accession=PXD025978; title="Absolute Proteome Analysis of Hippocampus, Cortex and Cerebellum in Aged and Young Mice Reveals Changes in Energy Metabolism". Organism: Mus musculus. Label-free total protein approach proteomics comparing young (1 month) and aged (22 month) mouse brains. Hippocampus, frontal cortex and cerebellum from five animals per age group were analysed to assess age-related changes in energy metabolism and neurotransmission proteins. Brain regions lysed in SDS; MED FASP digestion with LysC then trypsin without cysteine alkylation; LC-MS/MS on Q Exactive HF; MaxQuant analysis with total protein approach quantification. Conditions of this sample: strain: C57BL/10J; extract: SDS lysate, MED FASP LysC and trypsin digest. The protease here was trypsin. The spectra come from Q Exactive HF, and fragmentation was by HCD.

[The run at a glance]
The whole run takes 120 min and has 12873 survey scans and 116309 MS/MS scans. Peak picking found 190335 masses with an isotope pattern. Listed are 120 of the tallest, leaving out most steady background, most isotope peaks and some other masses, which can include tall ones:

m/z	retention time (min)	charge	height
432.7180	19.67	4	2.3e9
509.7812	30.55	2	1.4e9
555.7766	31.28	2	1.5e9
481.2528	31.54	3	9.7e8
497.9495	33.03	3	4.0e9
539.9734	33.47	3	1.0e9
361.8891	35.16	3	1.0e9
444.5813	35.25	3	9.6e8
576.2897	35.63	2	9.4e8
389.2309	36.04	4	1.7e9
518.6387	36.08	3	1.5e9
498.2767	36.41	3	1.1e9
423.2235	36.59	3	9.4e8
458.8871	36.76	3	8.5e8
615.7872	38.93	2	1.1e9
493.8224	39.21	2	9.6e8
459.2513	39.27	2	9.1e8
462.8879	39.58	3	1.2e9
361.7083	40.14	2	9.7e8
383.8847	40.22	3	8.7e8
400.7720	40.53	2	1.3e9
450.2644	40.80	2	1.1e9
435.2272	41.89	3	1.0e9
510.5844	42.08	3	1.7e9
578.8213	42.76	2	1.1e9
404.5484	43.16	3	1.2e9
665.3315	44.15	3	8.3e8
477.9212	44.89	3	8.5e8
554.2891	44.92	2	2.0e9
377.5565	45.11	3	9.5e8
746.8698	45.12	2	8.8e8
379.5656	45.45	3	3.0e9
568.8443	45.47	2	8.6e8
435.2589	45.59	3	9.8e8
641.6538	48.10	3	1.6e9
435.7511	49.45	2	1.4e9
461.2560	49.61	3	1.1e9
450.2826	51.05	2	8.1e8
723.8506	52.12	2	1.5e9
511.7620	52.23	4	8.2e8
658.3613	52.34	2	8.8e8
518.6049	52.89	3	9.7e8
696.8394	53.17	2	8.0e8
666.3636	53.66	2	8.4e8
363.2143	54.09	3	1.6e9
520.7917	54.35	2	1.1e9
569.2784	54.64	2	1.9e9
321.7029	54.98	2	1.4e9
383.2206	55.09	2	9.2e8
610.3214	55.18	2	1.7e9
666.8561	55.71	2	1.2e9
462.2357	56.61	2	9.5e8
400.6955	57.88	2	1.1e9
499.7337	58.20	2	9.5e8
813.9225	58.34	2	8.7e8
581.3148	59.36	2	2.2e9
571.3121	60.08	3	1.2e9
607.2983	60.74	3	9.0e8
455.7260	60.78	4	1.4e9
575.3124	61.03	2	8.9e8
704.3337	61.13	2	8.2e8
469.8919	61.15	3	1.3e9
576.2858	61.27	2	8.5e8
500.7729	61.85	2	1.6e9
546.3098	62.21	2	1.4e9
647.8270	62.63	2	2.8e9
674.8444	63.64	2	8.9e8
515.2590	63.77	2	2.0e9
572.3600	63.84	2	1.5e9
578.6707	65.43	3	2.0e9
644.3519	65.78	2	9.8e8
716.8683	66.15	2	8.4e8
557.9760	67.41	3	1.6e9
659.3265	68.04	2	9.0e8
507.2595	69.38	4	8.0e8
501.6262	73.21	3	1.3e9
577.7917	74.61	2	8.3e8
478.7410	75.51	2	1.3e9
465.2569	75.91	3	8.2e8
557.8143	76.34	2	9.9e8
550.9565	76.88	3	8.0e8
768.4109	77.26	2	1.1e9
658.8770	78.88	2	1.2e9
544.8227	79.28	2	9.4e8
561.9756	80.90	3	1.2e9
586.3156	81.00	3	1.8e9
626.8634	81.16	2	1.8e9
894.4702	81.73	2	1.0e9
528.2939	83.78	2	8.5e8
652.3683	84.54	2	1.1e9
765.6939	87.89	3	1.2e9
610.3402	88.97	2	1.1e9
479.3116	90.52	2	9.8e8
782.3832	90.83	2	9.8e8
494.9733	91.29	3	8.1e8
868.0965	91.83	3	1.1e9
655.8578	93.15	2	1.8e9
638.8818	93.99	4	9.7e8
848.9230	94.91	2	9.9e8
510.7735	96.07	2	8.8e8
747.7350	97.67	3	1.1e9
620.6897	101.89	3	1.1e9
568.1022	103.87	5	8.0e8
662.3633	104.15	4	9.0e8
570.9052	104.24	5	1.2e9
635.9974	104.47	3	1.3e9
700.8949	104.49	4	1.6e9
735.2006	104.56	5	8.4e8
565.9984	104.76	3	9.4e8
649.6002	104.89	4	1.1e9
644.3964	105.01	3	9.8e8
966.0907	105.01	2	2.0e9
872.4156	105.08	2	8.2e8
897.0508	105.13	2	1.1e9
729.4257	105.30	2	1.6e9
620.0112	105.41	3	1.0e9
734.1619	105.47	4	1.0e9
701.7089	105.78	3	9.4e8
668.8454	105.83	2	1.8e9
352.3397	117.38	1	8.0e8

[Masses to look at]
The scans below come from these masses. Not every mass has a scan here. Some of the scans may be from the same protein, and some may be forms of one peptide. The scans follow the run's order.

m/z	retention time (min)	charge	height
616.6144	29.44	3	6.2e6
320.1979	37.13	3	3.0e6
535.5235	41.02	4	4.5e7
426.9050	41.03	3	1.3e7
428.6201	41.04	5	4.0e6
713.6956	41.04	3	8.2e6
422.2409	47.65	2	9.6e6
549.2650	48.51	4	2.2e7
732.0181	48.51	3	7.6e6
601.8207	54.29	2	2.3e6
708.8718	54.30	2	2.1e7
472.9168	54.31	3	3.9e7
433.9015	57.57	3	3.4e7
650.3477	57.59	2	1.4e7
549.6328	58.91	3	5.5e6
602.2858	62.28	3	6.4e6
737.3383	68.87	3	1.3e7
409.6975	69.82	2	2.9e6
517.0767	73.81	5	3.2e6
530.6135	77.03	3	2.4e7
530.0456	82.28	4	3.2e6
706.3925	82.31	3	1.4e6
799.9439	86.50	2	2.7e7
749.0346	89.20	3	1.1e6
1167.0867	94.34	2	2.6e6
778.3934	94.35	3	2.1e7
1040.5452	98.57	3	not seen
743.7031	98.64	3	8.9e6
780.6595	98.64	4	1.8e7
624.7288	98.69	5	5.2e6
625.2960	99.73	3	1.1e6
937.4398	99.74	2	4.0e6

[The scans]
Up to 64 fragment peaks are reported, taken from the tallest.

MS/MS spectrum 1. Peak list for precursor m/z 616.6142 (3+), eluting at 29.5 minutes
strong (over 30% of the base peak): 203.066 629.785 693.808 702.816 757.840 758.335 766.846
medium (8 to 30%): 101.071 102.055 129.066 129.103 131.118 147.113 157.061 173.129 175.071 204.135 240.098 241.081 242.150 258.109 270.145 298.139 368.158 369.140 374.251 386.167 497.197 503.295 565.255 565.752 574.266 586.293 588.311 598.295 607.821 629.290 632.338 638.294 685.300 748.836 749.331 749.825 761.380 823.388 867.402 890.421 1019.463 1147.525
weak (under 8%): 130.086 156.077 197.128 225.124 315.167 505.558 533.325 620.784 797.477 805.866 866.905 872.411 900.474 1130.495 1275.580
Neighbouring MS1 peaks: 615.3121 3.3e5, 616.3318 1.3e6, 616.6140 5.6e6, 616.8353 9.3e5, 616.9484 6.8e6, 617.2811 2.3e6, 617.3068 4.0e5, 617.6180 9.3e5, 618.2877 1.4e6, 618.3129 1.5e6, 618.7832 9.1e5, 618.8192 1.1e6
Candidate peptides:
1) N(deam)SLQEQQEEEEEARK (confidence 98%)
Source protein: Myosin-10 (Myh10, Q61879)
Peak labels: 101.071: imm(Q), 102.055: imm(E), 129.103: y_1-H2O, 130.086: y_1-NH3, 147.113: y_1, 175.071: a_2, 203.066: b_2, 240.098: internal QE-H2O, 242.150: internal LQ, 258.109: internal QE, 298.139: b_3-H2O, 368.158: internal QEQ-H2O, 374.251: y_3, 386.167: internal QEQ, 503.295: y_4, 565.255: y_9-H2O^2, 565.752: y_9-NH3^2, 574.266: y_9^2, 629.290: y_10-H2O^2, 629.785: y_10-NH3^2, 632.338: y_5, 638.294: y_10^2, 693.808: y_11-H2O^2, 702.816: y_11^2, 757.840: y_12-H2O^2, 758.335: y_12-NH3^2, 761.380: y_6, 766.846: y_12^2, 823.388: y_13^2, 866.905: y_14^2, 867.402: y_14^2 M+1, 872.411: y_7-H2O, 890.421: y_7, 1019.463: y_8, 1130.495: y_9-NH3, 1147.525: y_9, 1275.580: y_10

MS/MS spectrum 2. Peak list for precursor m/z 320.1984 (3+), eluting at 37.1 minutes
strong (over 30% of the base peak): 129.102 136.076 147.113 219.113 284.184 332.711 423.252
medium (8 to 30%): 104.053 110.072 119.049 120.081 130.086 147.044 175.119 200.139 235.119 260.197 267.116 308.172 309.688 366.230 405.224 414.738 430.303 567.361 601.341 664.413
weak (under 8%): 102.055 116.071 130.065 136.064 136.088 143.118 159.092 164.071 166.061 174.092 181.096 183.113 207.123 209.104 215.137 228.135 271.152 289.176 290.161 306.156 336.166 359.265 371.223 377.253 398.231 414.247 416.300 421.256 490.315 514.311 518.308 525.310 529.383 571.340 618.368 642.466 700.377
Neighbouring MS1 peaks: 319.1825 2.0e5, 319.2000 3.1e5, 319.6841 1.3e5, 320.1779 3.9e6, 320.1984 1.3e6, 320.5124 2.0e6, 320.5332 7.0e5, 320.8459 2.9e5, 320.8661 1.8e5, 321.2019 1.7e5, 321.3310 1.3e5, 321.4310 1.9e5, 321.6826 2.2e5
Candidate peptides:
1) LNLSSRIR (confidence 98%)
Source protein: Myosin-10 (Myh10, Q61879)
Peak labels: 175.119: y_1, 200.139: a_2, 228.135: b_2, 309.688: y_5^2, 366.230: y_6^2, 414.247: y_7-H2O^2, 414.738: y_7-NH3^2, 423.252: y_7^2, 514.311: y_4-NH3, 601.341: y_5-NH3, 618.368: y_5
Probable second peptide in the scan: YMPHAVLK (3+, m/z 320.18): 147.113: y_1, 260.197: y_2, 359.265: y_3, 430.303: y_4, 567.361: y_5, 664.413: y_6

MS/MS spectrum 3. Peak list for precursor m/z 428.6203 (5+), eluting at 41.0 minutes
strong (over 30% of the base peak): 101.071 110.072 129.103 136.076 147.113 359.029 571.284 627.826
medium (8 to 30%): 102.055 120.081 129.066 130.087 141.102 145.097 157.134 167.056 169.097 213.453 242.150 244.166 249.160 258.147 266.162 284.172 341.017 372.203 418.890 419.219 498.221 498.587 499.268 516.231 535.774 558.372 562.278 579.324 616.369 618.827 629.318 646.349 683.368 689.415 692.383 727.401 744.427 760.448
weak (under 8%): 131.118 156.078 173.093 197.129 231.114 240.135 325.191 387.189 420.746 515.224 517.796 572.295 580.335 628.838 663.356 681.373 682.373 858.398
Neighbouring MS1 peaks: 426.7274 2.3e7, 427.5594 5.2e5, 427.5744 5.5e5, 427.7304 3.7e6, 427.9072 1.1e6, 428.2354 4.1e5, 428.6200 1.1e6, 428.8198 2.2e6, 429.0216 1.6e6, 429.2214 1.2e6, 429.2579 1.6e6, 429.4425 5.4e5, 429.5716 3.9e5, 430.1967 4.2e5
Candidate peptides:
1) KEEELQGALARGDDETLHK (confidence 99%)
Source protein: Myosin-10 (Myh10, Q61879)
Peak labels: 101.071: imm(Q), 102.055: imm(E), 110.072: imm(H), 129.103: y_1-H2O, 130.087: y_1-NH3, 147.113: y_1, 240.135: b_2-H2O, 242.150: internal GAL, 258.147: b_2, 266.162: y_2-H2O, 284.172: y_2, 387.189: b_3, 418.890: y_11^3, 498.221: b_4-H2O, 516.231: b_4, 535.774: y_9^2, 562.278: y_10-H2O^2, 571.284: y_10^2, 618.827: y_11-H2O^2, 627.826: y_11^2, 629.318: b_5, 663.356: y_12^2

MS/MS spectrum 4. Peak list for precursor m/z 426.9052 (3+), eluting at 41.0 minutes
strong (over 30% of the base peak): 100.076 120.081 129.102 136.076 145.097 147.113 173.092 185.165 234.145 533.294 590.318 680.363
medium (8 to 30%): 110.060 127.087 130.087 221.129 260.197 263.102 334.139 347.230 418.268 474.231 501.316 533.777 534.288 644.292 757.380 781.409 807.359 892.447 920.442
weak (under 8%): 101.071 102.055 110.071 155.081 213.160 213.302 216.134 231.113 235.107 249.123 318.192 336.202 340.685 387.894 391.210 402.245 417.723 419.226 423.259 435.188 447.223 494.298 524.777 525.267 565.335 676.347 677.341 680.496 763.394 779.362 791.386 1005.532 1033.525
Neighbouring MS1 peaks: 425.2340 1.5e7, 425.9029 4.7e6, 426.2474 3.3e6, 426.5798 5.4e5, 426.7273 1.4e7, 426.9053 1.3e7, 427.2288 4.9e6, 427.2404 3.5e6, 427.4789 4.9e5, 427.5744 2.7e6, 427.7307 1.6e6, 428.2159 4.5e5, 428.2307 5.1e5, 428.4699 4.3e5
Candidate peptides:
1) VLQRNCAAYLK (confidence 50%)
2) VIQRNCAAYLK (confidence 50%)
I/L variants: identical fragment masses.
Source protein: Myosin-10 (Myh10, Q61879) (or a close relative)
Peak labels, assuming the first: 101.071: imm(Q), 129.102: y_1-H2O, 130.087: y_1-NH3, 136.076: imm(Y), 147.113: y_1, 185.165: a_2, 213.160: b_2, 260.197: y_2, 419.226: internal AAYL, 423.259: y_3, 494.298: y_4, 525.267: y_9-NH3^2, 533.777: y_9^2, 565.335: y_5, 590.318: y_10^2
Probable second peptide in the scan: ATFDAISK (2+, m/z 426.73): 173.092: b_2, 234.145: y_2, 347.230: y_3, 418.268: y_4, 435.188: b_4, 533.294: y_5, 680.363: y_6, 781.409: y_7

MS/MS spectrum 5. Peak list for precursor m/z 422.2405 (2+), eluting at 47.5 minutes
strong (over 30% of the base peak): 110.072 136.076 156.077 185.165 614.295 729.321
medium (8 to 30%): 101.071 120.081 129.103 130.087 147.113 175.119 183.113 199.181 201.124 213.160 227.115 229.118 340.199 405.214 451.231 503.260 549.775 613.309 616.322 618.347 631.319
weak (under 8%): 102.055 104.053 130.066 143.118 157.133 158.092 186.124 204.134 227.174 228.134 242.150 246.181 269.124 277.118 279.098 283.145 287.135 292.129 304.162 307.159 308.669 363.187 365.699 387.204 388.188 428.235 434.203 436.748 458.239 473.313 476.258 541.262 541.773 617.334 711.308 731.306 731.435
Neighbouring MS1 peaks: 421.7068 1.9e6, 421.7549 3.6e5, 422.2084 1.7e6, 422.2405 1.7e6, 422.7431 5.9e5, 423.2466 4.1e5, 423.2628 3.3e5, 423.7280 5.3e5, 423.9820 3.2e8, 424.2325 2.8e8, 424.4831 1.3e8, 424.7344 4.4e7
Candidate peptides:
1) VIQYLAH (confidence 98%)
Source protein: Myosin-10 (Myh10, Q61879) (or a close relative)
Peak labels: 101.071: imm(Q), 110.072: imm(H), 136.076: imm(Y), 156.077: y_1, 185.165: a_2, 213.160: b_2, 227.115: y_2, 340.199: y_3, 405.214: internal IQY, 503.260: y_4, 614.295: y_5-NH3, 631.319: y_5

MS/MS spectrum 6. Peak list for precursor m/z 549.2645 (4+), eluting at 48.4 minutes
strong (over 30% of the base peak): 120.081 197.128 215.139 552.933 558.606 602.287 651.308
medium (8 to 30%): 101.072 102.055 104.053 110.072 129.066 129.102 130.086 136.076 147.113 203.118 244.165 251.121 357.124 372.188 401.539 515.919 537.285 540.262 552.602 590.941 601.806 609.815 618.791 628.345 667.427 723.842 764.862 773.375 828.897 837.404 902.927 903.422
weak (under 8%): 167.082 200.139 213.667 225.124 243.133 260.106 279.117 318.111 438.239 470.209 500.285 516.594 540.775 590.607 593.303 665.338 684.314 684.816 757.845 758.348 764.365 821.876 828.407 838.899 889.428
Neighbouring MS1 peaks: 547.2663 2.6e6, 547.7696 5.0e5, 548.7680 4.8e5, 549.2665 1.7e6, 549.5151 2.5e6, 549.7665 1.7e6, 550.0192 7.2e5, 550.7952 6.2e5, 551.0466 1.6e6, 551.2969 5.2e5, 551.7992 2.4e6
Candidate peptides:
1) EIFMQVEDERRHADQYK (confidence 99%)
Source protein: Myosin-10 (Myh10, Q61879)
Peak labels: 101.072: imm(Q), 102.055: a_1, 104.053: imm(M), 110.072: imm(H), 120.081: imm(F), 129.102: y_1-H2O, 130.086: y_1-NH3, 136.076: imm(Y), 147.113: y_1, 215.139: a_2, 225.124: b_2-H2O, 243.133: b_2, 251.121: internal FM-CO, 260.106: internal MQ, 279.117: internal FM, 401.539: y_9^3, 438.239: y_3, 515.919: y_12^3, 537.285: y_8^2, 558.606: y_13^3, 601.806: y_9^2, 602.287: y_14^3, 651.308: y_15^3, 723.842: y_11^2, 764.365: y_12-H2O^2, 764.862: y_12-NH3^2, 773.375: y_12^2, 828.897: y_13-NH3^2, 837.404: y_13^2, 902.927: y_14^2, 903.422: y_14^2 M+1

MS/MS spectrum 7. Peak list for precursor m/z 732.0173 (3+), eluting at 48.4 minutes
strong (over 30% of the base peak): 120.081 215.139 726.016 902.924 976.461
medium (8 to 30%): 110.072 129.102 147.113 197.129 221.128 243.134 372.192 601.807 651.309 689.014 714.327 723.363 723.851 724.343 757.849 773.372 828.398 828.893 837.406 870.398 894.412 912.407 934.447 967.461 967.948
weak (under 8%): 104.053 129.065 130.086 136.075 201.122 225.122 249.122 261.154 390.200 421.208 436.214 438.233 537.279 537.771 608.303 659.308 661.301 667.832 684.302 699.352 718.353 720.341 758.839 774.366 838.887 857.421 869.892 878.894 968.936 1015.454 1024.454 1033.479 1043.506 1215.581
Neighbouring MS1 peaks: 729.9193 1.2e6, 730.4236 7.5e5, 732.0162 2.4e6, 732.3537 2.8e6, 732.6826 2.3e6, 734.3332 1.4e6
Same neutral mass as scan 6, at another charge and at about the same time. The peaks in common include that scan's y_3, y_8^2, y_9^2, y_11^2, y_12^2, y_13^2, y_14^2 and y_15^3.
Candidate peptides:
1) EIFMQVEDERRHADQYK (confidence 99%)
Source protein: Myosin-10 (Myh10, Q61879)
Peak labels: 104.053: imm(M), 110.072: imm(H), 120.081: imm(F), 129.102: y_1-H2O, 130.086: y_1-NH3, 136.075: imm(Y), 147.113: y_1, 215.139: a_2, 225.122: b_2-H2O, 243.134: b_2, 372.192: b_3-H2O, 390.200: b_3, 421.208: y_3-NH3, 438.233: y_3, 537.279: y_8^2, 601.807: y_9^2, 651.309: y_15^3, 659.308: y_10^2, 723.851: y_11^2, 726.016: prec-H2O^3, 773.372: y_12^2, 828.398: y_13-H2O^2, 828.893: y_13-NH3^2, 837.406: y_13^2, 869.892: b_14-H2O^2, 870.398: b_14-NH3^2, 878.894: b_14^2, 894.412: y_14-NH3^2, 902.924: y_14^2, 967.461: y_15-H2O^2, 967.948: y_15-NH3^2, 976.461: y_15^2, 1015.454: b_16-H2O^2, 1024.454: b_16^2

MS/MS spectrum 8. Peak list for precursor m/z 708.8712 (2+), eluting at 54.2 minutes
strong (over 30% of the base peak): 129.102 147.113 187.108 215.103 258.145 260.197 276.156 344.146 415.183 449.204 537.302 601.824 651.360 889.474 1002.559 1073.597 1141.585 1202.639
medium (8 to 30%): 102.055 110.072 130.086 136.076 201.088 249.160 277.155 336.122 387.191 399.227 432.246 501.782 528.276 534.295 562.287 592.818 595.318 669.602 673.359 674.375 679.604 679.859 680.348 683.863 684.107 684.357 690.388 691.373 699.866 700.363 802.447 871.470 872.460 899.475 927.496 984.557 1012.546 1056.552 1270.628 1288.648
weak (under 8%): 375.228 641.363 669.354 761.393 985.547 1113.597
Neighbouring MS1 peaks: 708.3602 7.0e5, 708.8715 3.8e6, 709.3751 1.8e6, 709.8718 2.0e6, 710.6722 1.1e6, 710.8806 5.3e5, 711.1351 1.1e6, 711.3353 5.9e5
Candidate peptides:
1) DVEALSQRLEEK (confidence 99%)
Source protein: Myosin-10 (Myh10, Q61879)
Peak labels: 102.055: imm(E), 129.102: y_1-H2O, 130.086: y_1-NH3, 147.113: y_1, 187.108: a_2, 201.088: internal EA, 215.103: b_2, 258.145: y_2-H2O, 276.156: y_2, 344.146: b_3, 387.191: y_3-H2O, 415.183: b_4, 501.782: y_8^2, 528.276: internal RLEE, 537.302: y_9^2, 562.287: b_10-H2O^2, 592.818: y_10-H2O^2, 601.824: y_10^2, 651.360: y_11^2, 699.866: prec-H2O^2, 700.363: prec-NH3^2, 802.447: y_6, 871.470: y_7-H2O, 889.474: y_7, 984.557: y_8-H2O, 1002.559: y_8, 1012.546: b_9, 1073.597: y_9, 1113.597: a_10, 1141.585: b_10, 1202.639: y_10, 1270.628: b_11

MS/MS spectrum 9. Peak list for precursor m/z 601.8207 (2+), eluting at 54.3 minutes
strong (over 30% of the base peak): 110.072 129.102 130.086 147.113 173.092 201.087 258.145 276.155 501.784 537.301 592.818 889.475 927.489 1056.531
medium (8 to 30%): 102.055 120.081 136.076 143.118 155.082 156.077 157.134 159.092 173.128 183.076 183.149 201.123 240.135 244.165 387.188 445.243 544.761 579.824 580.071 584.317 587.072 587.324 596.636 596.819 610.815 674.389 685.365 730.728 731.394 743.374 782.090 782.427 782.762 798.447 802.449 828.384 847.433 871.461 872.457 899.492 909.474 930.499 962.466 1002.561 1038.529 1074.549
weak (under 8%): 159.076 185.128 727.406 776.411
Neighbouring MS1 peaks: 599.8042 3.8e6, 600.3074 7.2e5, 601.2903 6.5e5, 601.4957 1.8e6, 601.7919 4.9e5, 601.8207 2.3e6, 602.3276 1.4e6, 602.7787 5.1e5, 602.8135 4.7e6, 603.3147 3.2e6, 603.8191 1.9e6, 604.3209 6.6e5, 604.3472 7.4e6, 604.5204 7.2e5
Compared with scan 8, this peptide measures about 214.10 Da lighter. Recurring here: that scan's y_1, y_2, y_6, y_7, y_8, y_8^2 and y_9^2. Moved by the same mass: that scan's b_4 to 201.087 (b_2 here), b_9 to 798.447 (b_7 here), b_10 to 927.489 (b_8 here), b_11 to 1056.531 (b_9 here).
Candidate peptides:
1) EALSQRLEEK (confidence 99%)
Source protein: Myosin-10 (Myh10, Q61879)
Peak labels: 102.055: a_1, 129.102: y_1-H2O, 130.086: y_1-NH3, 147.113: y_1, 157.134: internal AL-CO, 173.092: a_2, 173.128: internal LS-CO, 183.076: b_2-H2O, 185.128: internal AL, 201.087: b_2, 201.123: internal LS, 258.145: y_2-H2O, 276.155: y_2, 387.188: y_3-H2O, 445.243: y_7^2, 501.784: y_8^2, 537.301: y_9^2, 592.818: prec-H2O^2, 674.389: y_5, 685.365: b_6, 798.447: b_7, 802.449: y_6, 871.461: y_7-H2O, 872.457: y_7-H2O M+1, 889.475: y_7, 899.492: a_8, 909.474: b_8-H2O, 927.489: b_8, 1002.561: y_8, 1038.529: b_9-H2O, 1056.531: b_9

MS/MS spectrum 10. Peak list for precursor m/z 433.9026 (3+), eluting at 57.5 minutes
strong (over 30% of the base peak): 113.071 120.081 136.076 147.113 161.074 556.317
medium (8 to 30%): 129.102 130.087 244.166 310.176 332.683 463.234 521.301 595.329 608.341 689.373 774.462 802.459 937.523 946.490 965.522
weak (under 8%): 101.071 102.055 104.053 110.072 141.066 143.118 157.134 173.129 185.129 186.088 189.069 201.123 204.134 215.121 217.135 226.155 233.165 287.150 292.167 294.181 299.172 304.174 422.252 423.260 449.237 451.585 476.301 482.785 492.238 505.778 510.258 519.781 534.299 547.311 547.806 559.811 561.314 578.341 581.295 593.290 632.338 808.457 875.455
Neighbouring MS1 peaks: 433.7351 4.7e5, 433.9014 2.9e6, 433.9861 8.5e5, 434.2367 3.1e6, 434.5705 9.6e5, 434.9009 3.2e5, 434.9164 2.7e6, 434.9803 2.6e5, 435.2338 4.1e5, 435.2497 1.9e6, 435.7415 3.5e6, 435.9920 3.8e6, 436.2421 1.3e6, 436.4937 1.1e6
Candidate peptides:
1) GMFRTVGQLYK (confidence 99%)
Source protein: Myosin-10 (Myh10, Q61879) (or a close relative)
Peak labels: 101.071: imm(Q), 104.053: imm(M), 120.081: imm(F), 129.102: y_1-H2O, 130.087: y_1-NH3, 136.076: imm(Y), 147.113: y_1, 161.074: a_2, 173.129: internal TV-CO, 186.088: internal GQ, 189.069: b_2, 201.123: internal TV, 292.167: y_2-H2O, 299.172: internal GQL, 310.176: y_2, 423.260: y_3, 482.785: y_8^2, 492.238: b_4, 547.311: y_9-H2O^2, 547.806: y_9-NH3^2, 556.317: y_9^2, 593.290: b_5, 608.341: y_5, 808.457: y_7

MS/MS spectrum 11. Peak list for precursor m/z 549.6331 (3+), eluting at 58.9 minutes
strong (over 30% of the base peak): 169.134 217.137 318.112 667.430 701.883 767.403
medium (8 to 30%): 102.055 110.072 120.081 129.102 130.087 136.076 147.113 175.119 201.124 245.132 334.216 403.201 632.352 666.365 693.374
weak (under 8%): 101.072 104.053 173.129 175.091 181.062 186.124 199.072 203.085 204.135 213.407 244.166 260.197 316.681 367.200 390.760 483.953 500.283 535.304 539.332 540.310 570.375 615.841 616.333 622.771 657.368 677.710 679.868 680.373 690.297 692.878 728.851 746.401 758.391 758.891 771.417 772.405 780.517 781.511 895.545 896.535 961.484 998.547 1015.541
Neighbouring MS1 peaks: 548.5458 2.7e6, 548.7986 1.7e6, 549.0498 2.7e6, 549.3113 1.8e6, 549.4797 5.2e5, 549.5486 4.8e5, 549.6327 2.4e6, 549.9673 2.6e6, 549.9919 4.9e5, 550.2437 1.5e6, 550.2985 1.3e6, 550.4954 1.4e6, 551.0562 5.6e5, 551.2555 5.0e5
Candidate peptides:
1) LMATLRNTNPNFVR (confidence 99%)
Source protein: Myosin-10 (Myh10, Q61879) (or a close relative)
Peak labels: 104.053: imm(M), 120.081: imm(F), 175.091: internal MA-CO, 175.119: y_1, 203.085: internal MA, 217.137: a_2, 245.132: b_2, 316.681: y_5^2, 535.304: y_4, 615.841: y_10^2, 632.352: y_5, 666.365: y_11^2, 692.878: y_12-H2O^2, 693.374: y_12-NH3^2, 701.883: y_12^2, 746.401: y_6, 758.391: y_13-H2O^2, 758.891: y_13-NH3^2, 767.403: y_13^2, 961.484: y_8, 1015.541: b_9

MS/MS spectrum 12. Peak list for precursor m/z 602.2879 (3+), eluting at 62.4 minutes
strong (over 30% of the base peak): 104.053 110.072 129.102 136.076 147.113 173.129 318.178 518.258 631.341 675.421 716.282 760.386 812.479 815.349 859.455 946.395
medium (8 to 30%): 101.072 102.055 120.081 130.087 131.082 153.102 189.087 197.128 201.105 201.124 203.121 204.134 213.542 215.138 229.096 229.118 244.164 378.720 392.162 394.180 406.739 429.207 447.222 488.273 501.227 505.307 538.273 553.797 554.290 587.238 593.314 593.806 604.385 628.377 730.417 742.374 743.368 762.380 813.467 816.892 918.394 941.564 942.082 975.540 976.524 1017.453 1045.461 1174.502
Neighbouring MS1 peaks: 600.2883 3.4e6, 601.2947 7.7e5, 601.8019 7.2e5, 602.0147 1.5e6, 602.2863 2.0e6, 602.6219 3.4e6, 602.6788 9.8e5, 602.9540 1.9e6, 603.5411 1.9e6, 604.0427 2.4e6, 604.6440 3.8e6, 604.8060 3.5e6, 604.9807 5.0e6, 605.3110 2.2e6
Candidate peptides:
1) EERGDEVMVELAENGK (confidence 99%)
Source protein: Myosin-10 (Myh10, Q61879)
Peak labels: 102.055: a_1, 104.053: imm(M), 129.102: y_1-H2O, 130.087: y_1-NH3, 147.113: y_1, 201.124: internal EV-CO, 204.134: y_2, 229.118: internal EV, 318.178: y_3, 429.207: y_4-H2O, 447.222: y_4, 501.227: y_5-NH3, 518.258: y_5, 587.238: b_5, 631.341: y_6, 716.282: b_6, 742.374: y_7-H2O, 743.368: y_7-NH3, 760.386: y_7, 815.349: b_7, 859.455: y_8, 918.394: a_8, 946.395: b_8, 1045.461: b_9, 1174.502: b_10

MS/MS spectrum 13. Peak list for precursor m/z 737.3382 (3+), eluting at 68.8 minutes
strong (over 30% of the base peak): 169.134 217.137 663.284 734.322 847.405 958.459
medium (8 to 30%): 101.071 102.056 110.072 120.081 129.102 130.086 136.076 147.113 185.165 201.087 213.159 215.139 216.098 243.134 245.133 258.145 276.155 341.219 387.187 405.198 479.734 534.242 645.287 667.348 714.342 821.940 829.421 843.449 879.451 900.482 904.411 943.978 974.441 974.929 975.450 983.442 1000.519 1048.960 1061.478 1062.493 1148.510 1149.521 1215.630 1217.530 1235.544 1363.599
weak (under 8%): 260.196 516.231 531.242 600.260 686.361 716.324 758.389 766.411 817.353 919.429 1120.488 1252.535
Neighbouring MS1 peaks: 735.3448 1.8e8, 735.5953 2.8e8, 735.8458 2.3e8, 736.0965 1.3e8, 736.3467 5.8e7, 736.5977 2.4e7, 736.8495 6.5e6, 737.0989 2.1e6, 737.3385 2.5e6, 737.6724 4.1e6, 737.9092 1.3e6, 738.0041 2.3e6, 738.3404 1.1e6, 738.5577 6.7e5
Candidate peptides:
1) LMEDRIAECSSQLAEEEEK (confidence 99%)
Source protein: Myosin-10 (Myh10, Q61879)
Peak labels: 101.071: imm(Q), 102.056: imm(E), 129.102: y_1-H2O, 130.086: y_1-NH3, 147.113: y_1, 201.087: internal AE, 216.098: internal SQ, 217.137: a_2, 245.133: b_2, 258.145: y_2-H2O, 276.155: y_2, 387.187: y_3-H2O, 405.198: y_3, 479.734: b_8^2, 516.231: y_4-H2O, 531.242: b_9^2, 534.242: y_4, 663.284: y_5, 734.322: y_6, 758.389: b_6, 829.421: b_7, 847.405: y_7, 958.459: b_8, 974.441: y_17-H2O^2, 974.929: y_17-NH3^2, 983.442: y_17^2, 1048.960: y_18^2, 1061.478: b_9, 1062.493: y_9, 1148.510: b_10, 1149.521: y_10, 1217.530: b_11-H2O, 1235.544: b_11, 1252.535: y_11, 1363.599: b_12

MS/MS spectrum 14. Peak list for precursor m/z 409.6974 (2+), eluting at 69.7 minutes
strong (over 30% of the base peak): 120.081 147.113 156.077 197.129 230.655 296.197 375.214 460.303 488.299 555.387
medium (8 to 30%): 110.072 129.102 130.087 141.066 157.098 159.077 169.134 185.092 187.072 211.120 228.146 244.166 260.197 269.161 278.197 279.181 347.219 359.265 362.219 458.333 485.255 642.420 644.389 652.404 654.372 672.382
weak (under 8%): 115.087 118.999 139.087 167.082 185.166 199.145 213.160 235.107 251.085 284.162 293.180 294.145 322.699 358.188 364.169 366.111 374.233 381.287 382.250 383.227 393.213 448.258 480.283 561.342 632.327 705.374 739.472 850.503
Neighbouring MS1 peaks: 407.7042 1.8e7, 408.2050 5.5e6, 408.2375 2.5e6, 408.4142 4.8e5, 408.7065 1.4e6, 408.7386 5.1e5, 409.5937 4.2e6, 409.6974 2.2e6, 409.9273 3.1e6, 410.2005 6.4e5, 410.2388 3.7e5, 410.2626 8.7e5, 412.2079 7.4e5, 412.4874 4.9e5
Candidate peptides:
1) ADFCIIH (confidence 75%)
Source protein: Myosin-10 (Myh10, Q61879) (or a close relative), if the peptide is right
Peak labels: 110.072: imm(H), 120.081: imm(F), 156.077: y_1, 159.077: a_2, 187.072: b_2, 269.161: y_2, 485.255: y_4, 632.327: y_5

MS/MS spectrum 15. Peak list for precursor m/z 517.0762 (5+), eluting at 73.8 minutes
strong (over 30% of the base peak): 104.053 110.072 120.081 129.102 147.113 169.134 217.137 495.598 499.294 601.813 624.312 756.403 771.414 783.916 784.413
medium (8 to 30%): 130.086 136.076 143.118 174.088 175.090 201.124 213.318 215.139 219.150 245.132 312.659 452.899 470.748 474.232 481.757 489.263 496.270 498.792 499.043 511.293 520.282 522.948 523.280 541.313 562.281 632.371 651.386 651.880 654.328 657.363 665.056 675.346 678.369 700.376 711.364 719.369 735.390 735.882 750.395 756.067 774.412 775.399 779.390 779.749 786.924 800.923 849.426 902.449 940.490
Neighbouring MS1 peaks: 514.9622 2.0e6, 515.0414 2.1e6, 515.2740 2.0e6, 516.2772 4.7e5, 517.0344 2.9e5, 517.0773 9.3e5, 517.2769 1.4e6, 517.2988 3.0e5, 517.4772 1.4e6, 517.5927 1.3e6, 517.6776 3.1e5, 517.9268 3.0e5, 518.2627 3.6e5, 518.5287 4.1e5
Candidate peptides:
1) LMATLRNTNPNFVRCIIPNHEK (confidence 90%)
Source protein: Myosin-10 (Myh10, Q61879) (or a close relative)
Peak labels: 104.053: imm(M), 110.072: imm(H), 120.081: imm(F), 129.102: y_1-H2O, 130.086: y_1-NH3, 147.113: y_1, 217.137: a_2, 245.132: b_2, 312.659: y_5^2, 522.948: y_13^3, 523.280: y_13^3 M+1, 624.312: y_5, 678.369: y_11^2, 735.390: y_12^2, 756.067: y_19^3, 756.403: y_19^3 M+1, 775.399: y_13-NH3^2, 779.749: y_20^3, 783.916: y_13^2, 784.413: y_13^2 M+1

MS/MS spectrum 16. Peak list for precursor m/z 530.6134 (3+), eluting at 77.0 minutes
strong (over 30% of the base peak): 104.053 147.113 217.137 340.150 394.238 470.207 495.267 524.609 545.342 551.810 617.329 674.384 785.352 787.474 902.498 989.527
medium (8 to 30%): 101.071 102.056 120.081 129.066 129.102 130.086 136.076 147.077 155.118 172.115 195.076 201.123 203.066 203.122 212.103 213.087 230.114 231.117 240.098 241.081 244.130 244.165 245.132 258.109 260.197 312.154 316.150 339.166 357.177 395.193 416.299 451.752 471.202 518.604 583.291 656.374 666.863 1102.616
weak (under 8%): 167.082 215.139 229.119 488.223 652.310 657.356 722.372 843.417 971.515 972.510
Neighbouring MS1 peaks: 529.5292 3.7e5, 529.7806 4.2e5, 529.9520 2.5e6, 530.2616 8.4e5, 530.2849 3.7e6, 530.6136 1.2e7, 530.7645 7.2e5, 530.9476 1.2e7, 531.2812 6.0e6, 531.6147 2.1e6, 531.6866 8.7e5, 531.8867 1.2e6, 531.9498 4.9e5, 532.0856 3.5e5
Candidate peptides:
1) QEVMISDLEERLK (confidence 99%)
Source protein: Myosin-10 (Myh10, Q61879)
Peak labels: 101.071: a_1, 102.056: imm(E), 104.053: imm(M), 129.102: y_1-H2O, 130.086: y_1-NH3, 147.113: y_1, 201.123: internal IS, 203.066: internal SD, 203.122: internal VM-CO, 217.137: internal MI-CO, 229.119: internal EV, 230.114: a_2, 231.117: internal VM, 240.098: b_2-H2O, 241.081: b_2-NH3, 245.132: internal MI, 258.109: b_2, 260.197: y_2, 316.150: internal ISD, 339.166: b_3-H2O, 340.150: b_3-NH3, 357.177: b_3, 394.238: y_6^2, 416.299: y_3, 451.752: y_7^2, 470.207: b_4-H2O, 488.223: b_4, 495.267: y_8^2, 524.609: prec-H2O^3, 545.342: y_4, 551.810: y_9^2, 583.291: b_5-H2O, 617.329: y_10^2, 656.374: y_5-H2O, 657.356: y_5-NH3, 666.863: y_11^2, 674.384: y_5, 785.352: b_7-H2O, 787.474: y_6, 902.498: y_7, 971.515: y_8-H2O, 972.510: y_8-H2O M+1, 989.527: y_8, 1102.616: y_9

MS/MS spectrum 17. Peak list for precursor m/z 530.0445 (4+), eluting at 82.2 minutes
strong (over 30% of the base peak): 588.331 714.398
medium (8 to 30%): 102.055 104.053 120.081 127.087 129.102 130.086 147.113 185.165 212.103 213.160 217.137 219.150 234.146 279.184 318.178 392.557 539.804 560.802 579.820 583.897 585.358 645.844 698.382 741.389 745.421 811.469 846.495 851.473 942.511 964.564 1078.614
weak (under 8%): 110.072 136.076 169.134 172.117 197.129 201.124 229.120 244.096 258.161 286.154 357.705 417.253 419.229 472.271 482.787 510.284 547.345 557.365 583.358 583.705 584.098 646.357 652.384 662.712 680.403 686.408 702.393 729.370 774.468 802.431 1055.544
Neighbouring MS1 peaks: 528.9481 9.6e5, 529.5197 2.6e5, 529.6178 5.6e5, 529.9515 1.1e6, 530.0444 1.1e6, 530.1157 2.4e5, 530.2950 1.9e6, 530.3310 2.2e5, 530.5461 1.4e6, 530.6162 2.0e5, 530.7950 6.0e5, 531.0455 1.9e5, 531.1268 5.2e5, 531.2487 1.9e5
Candidate peptides:
1) MIRALELDPNLYRIGQSK (confidence 99%)
Source protein: Myosin-10 (Myh10, Q61879)
Peak labels: 102.055: imm(E), 104.053: imm(M), 129.102: y_1-H2O, 130.086: y_1-NH3, 136.076: imm(Y), 147.113: y_1, 201.124: internal LD-CO, 212.103: internal PN, 217.137: a_2, 229.120: internal LD, 234.146: y_2, 357.705: b_6^2, 392.557: y_10^3, 419.229: y_4, 472.271: b_4, 482.787: y_8^2, 539.804: y_9^2, 557.365: a_5, 579.820: y_10-NH3^2, 585.358: b_5, 588.331: y_10^2, 645.844: y_11^2, 662.712: y_17^3, 686.408: a_6, 702.393: y_12^2, 714.398: b_6, 851.473: y_7, 942.511: b_8, 964.564: y_8, 1078.614: y_9

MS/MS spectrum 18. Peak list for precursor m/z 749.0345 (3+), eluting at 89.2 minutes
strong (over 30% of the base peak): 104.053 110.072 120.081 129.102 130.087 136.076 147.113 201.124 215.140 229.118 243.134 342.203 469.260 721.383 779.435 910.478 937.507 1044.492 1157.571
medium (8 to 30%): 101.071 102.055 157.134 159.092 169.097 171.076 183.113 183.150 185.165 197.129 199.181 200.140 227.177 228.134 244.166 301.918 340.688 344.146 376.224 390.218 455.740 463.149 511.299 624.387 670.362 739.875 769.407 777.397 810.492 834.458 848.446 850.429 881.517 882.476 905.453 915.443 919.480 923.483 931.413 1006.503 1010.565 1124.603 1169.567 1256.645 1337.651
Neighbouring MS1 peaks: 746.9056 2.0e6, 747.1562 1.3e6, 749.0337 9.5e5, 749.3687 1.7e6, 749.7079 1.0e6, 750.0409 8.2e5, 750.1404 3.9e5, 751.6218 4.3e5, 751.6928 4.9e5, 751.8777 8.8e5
Candidate peptides:
1) VEDM(ox)AELTCLNEASVLHNLK (confidence 99%)
Source protein: Myosin-10 (Myh10, Q61879) (or a close relative)
Peak labels: 102.055: imm(E), 104.053: imm(M), 110.072: imm(H), 129.102: y_1-H2O, 130.087: y_1-NH3, 147.113: y_1, 201.124: a_2, 229.118: b_2, 344.146: b_3, 463.149: internal EDM(ox)A, 511.299: y_4, 624.387: y_5, 721.383: y_13^2, 769.407: y_14-NH3^2, 810.492: y_7, 881.517: y_8, 1010.565: y_9, 1124.603: y_10

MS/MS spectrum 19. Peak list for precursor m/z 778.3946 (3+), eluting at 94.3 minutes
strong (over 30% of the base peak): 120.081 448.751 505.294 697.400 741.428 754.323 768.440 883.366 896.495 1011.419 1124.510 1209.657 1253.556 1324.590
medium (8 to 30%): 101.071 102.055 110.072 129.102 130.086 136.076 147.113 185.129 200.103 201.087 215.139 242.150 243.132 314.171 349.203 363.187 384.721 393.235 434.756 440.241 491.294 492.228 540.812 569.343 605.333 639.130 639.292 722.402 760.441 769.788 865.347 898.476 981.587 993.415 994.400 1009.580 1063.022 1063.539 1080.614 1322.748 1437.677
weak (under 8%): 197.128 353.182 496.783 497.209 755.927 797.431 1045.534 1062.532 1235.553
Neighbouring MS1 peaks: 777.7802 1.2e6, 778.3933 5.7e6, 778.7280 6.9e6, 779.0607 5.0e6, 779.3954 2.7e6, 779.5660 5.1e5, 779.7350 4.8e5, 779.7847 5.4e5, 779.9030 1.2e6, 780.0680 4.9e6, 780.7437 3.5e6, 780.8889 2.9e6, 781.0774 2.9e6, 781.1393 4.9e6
Candidate peptides:
1) VARELQAQIAELQEDFESEK (confidence 99%)
Source protein: Myosin-10 (Myh10, Q61879)
Peak labels: 101.071: imm(Q), 102.055: imm(E), 120.081: imm(F), 129.102: y_1-H2O, 130.086: y_1-NH3, 147.113: y_1, 185.129: internal IA, 200.103: internal QA, 201.087: internal AE, 215.139: internal EL-CO, 242.150: internal LQ, 243.132: internal EL, 314.171: internal IAE, 349.203: b_6^2, 363.187: y_3, 384.721: b_7^2, 440.241: b_8-NH3^2, 448.751: b_8^2, 492.228: y_4, 496.783: b_9-NH3^2, 497.209: y_8-H2O^2, 505.294: b_9^2, 540.812: b_10^2, 569.343: b_5, 605.333: b_11^2, 639.292: y_5, 697.400: b_6, 754.323: y_6, 768.440: b_7, 883.366: y_7, 896.495: b_8, 981.587: a_9, 993.415: y_8-H2O, 994.400: y_8-NH3, 1009.580: b_9, 1011.419: y_8, 1080.614: b_10, 1124.510: y_9, 1209.657: b_11, 1235.553: y_10-H2O, 1253.556: y_10, 1322.748: b_12, 1324.590: y_11, 1437.677: y_12

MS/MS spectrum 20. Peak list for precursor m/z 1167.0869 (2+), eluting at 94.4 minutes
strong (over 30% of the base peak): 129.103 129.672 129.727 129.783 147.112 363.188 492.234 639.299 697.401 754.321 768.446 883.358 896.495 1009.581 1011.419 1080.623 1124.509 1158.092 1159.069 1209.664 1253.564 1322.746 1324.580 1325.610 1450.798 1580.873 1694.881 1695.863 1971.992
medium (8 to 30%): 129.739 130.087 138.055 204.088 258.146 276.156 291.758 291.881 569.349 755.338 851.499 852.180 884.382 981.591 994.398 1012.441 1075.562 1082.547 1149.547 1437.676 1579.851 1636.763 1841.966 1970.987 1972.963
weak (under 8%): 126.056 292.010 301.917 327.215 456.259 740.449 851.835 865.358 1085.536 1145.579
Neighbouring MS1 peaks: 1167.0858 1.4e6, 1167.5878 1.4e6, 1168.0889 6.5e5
The same neutral mass as scan 19, in a different charge state and at about the same time. Recurring here: that scan's y_5, y_6, y_7, y_8, y_9, y_10, y_11 and y_12.
Candidate peptides:
1) VARELQAQIAELQEDFESEK (confidence 99%)
Source protein: Myosin-10 (Myh10, Q61879)
Peak labels: 129.103: y_1-H2O, 130.087: y_1-NH3, 147.112: y_1, 258.146: y_2-H2O, 276.156: y_2, 327.215: b_3, 363.188: y_3, 456.259: b_4, 492.234: y_4, 569.349: b_5, 639.299: y_5, 697.401: b_6, 754.321: y_6, 768.446: b_7, 865.358: y_7-H2O, 883.358: y_7, 896.495: b_8, 981.591: a_9, 994.398: y_8-NH3, 1009.581: b_9, 1011.419: y_8, 1080.623: b_10, 1085.536: b_19-NH3^2, 1124.509: y_9, 1158.092: prec-H2O^2, 1209.664: b_11, 1253.564: y_10, 1322.746: b_12, 1324.580: y_11, 1437.676: y_12, 1450.798: b_13, 1579.851: b_14, 1636.763: y_14, 1694.881: b_15, 1841.966: b_16, 1970.987: b_17, 1971.992: b_17 M+1

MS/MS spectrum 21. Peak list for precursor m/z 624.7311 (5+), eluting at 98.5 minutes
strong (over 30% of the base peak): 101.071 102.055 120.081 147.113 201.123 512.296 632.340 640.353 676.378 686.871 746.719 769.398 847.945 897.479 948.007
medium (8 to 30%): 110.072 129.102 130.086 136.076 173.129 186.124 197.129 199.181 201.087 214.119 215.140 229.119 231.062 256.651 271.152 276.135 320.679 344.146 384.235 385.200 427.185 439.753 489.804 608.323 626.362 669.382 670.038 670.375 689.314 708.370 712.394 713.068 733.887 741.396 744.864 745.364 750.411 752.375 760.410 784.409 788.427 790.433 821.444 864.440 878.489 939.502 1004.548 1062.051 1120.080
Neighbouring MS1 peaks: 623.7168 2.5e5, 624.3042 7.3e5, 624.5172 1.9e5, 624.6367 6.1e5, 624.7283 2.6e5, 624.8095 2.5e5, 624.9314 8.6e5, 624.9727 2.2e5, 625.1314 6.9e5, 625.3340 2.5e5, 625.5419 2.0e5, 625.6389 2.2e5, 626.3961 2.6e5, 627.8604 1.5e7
Candidate peptides:
1) NRLQQELDDLTVDLDHQRQIVSNLEK (confidence 99%)
Source protein: Myosin-10 (Myh10, Q61879)
Peak labels: 101.071: imm(Q), 102.055: imm(E), 110.072: imm(H), 129.102: y_1-H2O, 130.086: y_1-NH3, 147.113: y_1, 173.129: internal TV-CO, 197.129: internal LT-H2O, 201.123: internal TV, 215.140: internal LT, 229.119: internal LD, 231.062: internal DD, 256.651: b_4^2, 271.152: b_2, 320.679: b_5^2, 344.146: internal LDD, 384.235: b_3, 385.200: b_6^2, 512.296: b_4, 632.340: y_16^3, 640.353: b_5, 670.038: y_17^3, 670.375: y_17^3 M+1, 676.378: y_11^2, 708.370: y_18^3, 733.887: y_12^2, 741.396: a_6, 746.719: y_19^3, 752.375: b_6-NH3, 769.398: b_6, 784.409: y_20^3, 790.433: y_13^2, 847.945: y_14^2, 897.479: y_15^2, 939.502: y_16-NH3^2, 948.007: y_16^2, 1004.548: y_17^2, 1062.051: y_18^2

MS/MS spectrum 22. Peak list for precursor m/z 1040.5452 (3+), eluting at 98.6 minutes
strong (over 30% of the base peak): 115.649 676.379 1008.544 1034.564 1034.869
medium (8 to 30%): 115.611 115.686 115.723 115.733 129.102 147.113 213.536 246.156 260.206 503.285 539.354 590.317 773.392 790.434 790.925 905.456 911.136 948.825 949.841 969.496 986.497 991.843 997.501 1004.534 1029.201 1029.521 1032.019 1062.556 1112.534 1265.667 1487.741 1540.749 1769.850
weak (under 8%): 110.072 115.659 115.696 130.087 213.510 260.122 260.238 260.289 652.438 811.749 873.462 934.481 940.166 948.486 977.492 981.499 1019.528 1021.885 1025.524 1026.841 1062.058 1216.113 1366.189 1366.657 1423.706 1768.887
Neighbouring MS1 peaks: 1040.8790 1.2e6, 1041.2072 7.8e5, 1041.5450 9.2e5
Same neutral mass as scan 21, in a different charge state and at about the same time. The peaks in common include that scan's y_1, y_11^2, y_13^2, y_17^2 and y_18^2.
Candidate peptides:
1) NRLQQELDDLTVDLDHQRQIVSNLEK (confidence 90%)
Source protein: Myosin-10 (Myh10, Q61879)
Peak labels: 110.072: imm(H), 129.102: y_1-H2O, 130.087: y_1-NH3, 147.113: y_1, 503.285: y_4, 590.317: y_5, 676.379: y_11^2, 790.434: y_13^2, 997.501: b_8, 1004.534: y_17^2, 1034.869: prec-NH3^3, 1062.058: y_18^2, 1062.556: y_18^2 M+1, 1112.534: b_9, 1216.113: b_20^2, 1265.667: b_21^2, 1366.189: b_23^2, 1540.749: b_13, 1768.887: b_15

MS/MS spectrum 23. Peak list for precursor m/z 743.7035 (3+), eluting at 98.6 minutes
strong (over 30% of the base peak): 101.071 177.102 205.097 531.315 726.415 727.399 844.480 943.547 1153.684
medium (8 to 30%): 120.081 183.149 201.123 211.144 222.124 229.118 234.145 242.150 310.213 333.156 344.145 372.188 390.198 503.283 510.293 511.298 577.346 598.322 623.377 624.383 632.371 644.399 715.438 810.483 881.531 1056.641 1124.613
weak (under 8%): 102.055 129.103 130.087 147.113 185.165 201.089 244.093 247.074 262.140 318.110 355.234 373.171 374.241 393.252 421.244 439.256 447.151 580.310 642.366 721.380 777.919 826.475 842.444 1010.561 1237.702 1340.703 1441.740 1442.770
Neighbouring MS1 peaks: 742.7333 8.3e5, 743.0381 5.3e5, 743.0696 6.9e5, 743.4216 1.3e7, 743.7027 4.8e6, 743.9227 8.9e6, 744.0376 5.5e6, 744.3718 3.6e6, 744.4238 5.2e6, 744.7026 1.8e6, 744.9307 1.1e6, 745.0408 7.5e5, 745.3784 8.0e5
Relative to scan 18, the neutral mass is about 15.99 Da lighter. Recurring here: scan 18's y_1, y_4, y_5, y_7, y_8, y_9, y_10 and y_13^2.
Candidate peptides:
1) VEDMAELTCLNEASVLHNLK (confidence 99%)
Source protein: Myosin-10 (Myh10, Q61879) (or a close relative)
Peak labels: 102.055: imm(E), 129.103: y_1-H2O, 130.087: y_1-NH3, 147.113: y_1, 201.123: a_2, 229.118: b_2, 344.145: b_3, 374.241: y_3, 511.298: y_4, 624.383: y_5, 721.380: y_13^2, 777.919: y_14^2, 810.483: y_7, 842.444: y_15^2, 881.531: y_8, 1010.561: y_9, 1124.613: y_10, 1237.702: y_11, 1340.703: y_12, 1441.740: y_13

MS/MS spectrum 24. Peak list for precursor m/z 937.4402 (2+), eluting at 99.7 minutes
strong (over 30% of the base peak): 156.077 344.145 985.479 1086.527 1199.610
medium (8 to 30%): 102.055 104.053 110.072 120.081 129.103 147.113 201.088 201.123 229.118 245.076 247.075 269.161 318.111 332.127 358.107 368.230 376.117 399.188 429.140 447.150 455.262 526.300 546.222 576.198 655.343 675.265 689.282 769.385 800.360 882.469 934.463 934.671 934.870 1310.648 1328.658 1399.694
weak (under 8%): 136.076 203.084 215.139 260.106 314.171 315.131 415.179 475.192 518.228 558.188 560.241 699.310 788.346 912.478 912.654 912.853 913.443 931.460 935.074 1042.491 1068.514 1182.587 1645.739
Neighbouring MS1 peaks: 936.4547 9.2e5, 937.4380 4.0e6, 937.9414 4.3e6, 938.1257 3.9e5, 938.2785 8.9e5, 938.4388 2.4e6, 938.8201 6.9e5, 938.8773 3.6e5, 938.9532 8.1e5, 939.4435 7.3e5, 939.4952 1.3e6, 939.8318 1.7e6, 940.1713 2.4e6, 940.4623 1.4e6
Compared with scan 23, the neutral mass is about 355.22 Da lighter. The peaks in common include that scan's b_2 and b_3. Shifted by that mass: scan 23's y_4 to 156.077 (y_1 here), y_5 to 269.161 (y_2 here), y_7 to 455.262 (y_4 here), y_8 to 526.300 (y_5 here), y_9 to 655.343 (y_6 here).
Candidate peptides:
1) VEDMAELTCLNEASVLH (confidence 99%)
Source protein: Myosin-10 (Myh10, Q61879) (or a close relative)
Peak labels: 102.055: imm(E), 104.053: imm(M), 110.072: imm(H), 156.077: y_1, 201.088: internal AE, 201.123: a_2, 203.084: internal MA, 215.139: internal LT, 229.118: b_2, 245.076: internal ED, 247.075: internal DM, 269.161: y_2, 314.171: internal AEL, 315.131: internal NEA, 318.111: internal DMA, 332.127: internal MAE, 344.145: b_3, 358.107: internal EDM-H2O, 368.230: y_3, 376.117: internal EDM, 455.262: y_4, 475.192: b_4, 518.228: a_5, 526.300: y_5, 546.222: b_5, 655.343: y_6, 675.265: b_6, 769.385: y_7, 788.346: b_7, 882.469: y_8, 985.479: y_9, 1068.514: y_10-H2O, 1086.527: y_10, 1182.587: y_11-NH3, 1199.610: y_11, 1310.648: y_12-H2O, 1328.658: y_12, 1399.694: y_13

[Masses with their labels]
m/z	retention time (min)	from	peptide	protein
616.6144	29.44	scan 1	N(deam)SLQEQQEEEEEARK	Myh10
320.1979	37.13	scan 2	LNLSSRIR	Myh10
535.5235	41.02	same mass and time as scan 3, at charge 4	KEEELQGALARGDDETLHK	Myh10
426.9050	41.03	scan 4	VLQRNCAAYLK (I or L uncertain)	Myh10 (or a close relative)
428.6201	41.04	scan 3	KEEELQGALARGDDETLHK	Myh10
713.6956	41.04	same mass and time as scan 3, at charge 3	KEEELQGALARGDDETLHK	Myh10
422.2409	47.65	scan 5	VIQYLAH	Myh10 (or a close relative)
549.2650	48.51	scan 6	EIFMQVEDERRHADQYK	Myh10
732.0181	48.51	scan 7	EIFMQVEDERRHADQYK	Myh10
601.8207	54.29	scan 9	EALSQRLEEK	Myh10
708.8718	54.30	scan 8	DVEALSQRLEEK	Myh10
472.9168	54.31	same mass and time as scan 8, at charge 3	DVEALSQRLEEK	Myh10
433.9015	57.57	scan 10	GMFRTVGQLYK	Myh10 (or a close relative)
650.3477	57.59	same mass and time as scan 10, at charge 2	GMFRTVGQLYK	Myh10 (or a close relative)
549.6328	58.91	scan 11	LMATLRNTNPNFVR	Myh10 (or a close relative)
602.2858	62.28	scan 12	EERGDEVMVELAENGK	Myh10
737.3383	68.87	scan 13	LMEDRIAECSSQLAEEEEK	Myh10
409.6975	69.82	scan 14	ADFCIIH (uncertain)	Myh10 (or a close relative), if the peptide is right
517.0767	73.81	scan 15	LMATLRNTNPNFVRCIIPNHEK	Myh10 (or a close relative)
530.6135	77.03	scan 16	QEVMISDLEERLK	Myh10
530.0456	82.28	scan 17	MIRALELDPNLYRIGQSK	Myh10
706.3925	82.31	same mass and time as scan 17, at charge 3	MIRALELDPNLYRIGQSK	Myh10
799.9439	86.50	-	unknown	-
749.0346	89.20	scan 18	VEDM(ox)AELTCLNEASVLHNLK	Myh10 (or a close relative)
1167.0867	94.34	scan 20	VARELQAQIAELQEDFESEK	Myh10
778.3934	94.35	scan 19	VARELQAQIAELQEDFESEK	Myh10
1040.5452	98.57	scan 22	NRLQQELDDLTVDLDHQRQIVSNLEK	Myh10
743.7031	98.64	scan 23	VEDMAELTCLNEASVLHNLK	Myh10 (or a close relative)
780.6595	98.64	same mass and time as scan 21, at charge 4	NRLQQELDDLTVDLDHQRQIVSNLEK	Myh10
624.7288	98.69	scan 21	NRLQQELDDLTVDLDHQRQIVSNLEK	Myh10
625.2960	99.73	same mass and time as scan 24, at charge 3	VEDMAELTCLNEASVLH	Myh10 (or a close relative)
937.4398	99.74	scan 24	VEDMAELTCLNEASVLH	Myh10 (or a close relative)

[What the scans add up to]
- Scans 1, 2, 3, 4, 5, 6, 7, 8, 9, 10, 11, 12, 13, 15, 16, 17, 18, 19, 20, 21, 22, 23 and 24: 19 peptides of Myosin-10 (Myh10, Q61879). These scans cover residues 52-67, 87-106, 191-197, 648-658, 664-685, 750-767, 818-828, 1003-1021, 1032-1044, 1088-1106, 1112-1131, 1332-1339, 1346-1360, 1400-1411, 1423-1448 and 1853-1869 of its 1976 residues. 7 of the peptides could also come from a close relative. Scan 14 may belong here too.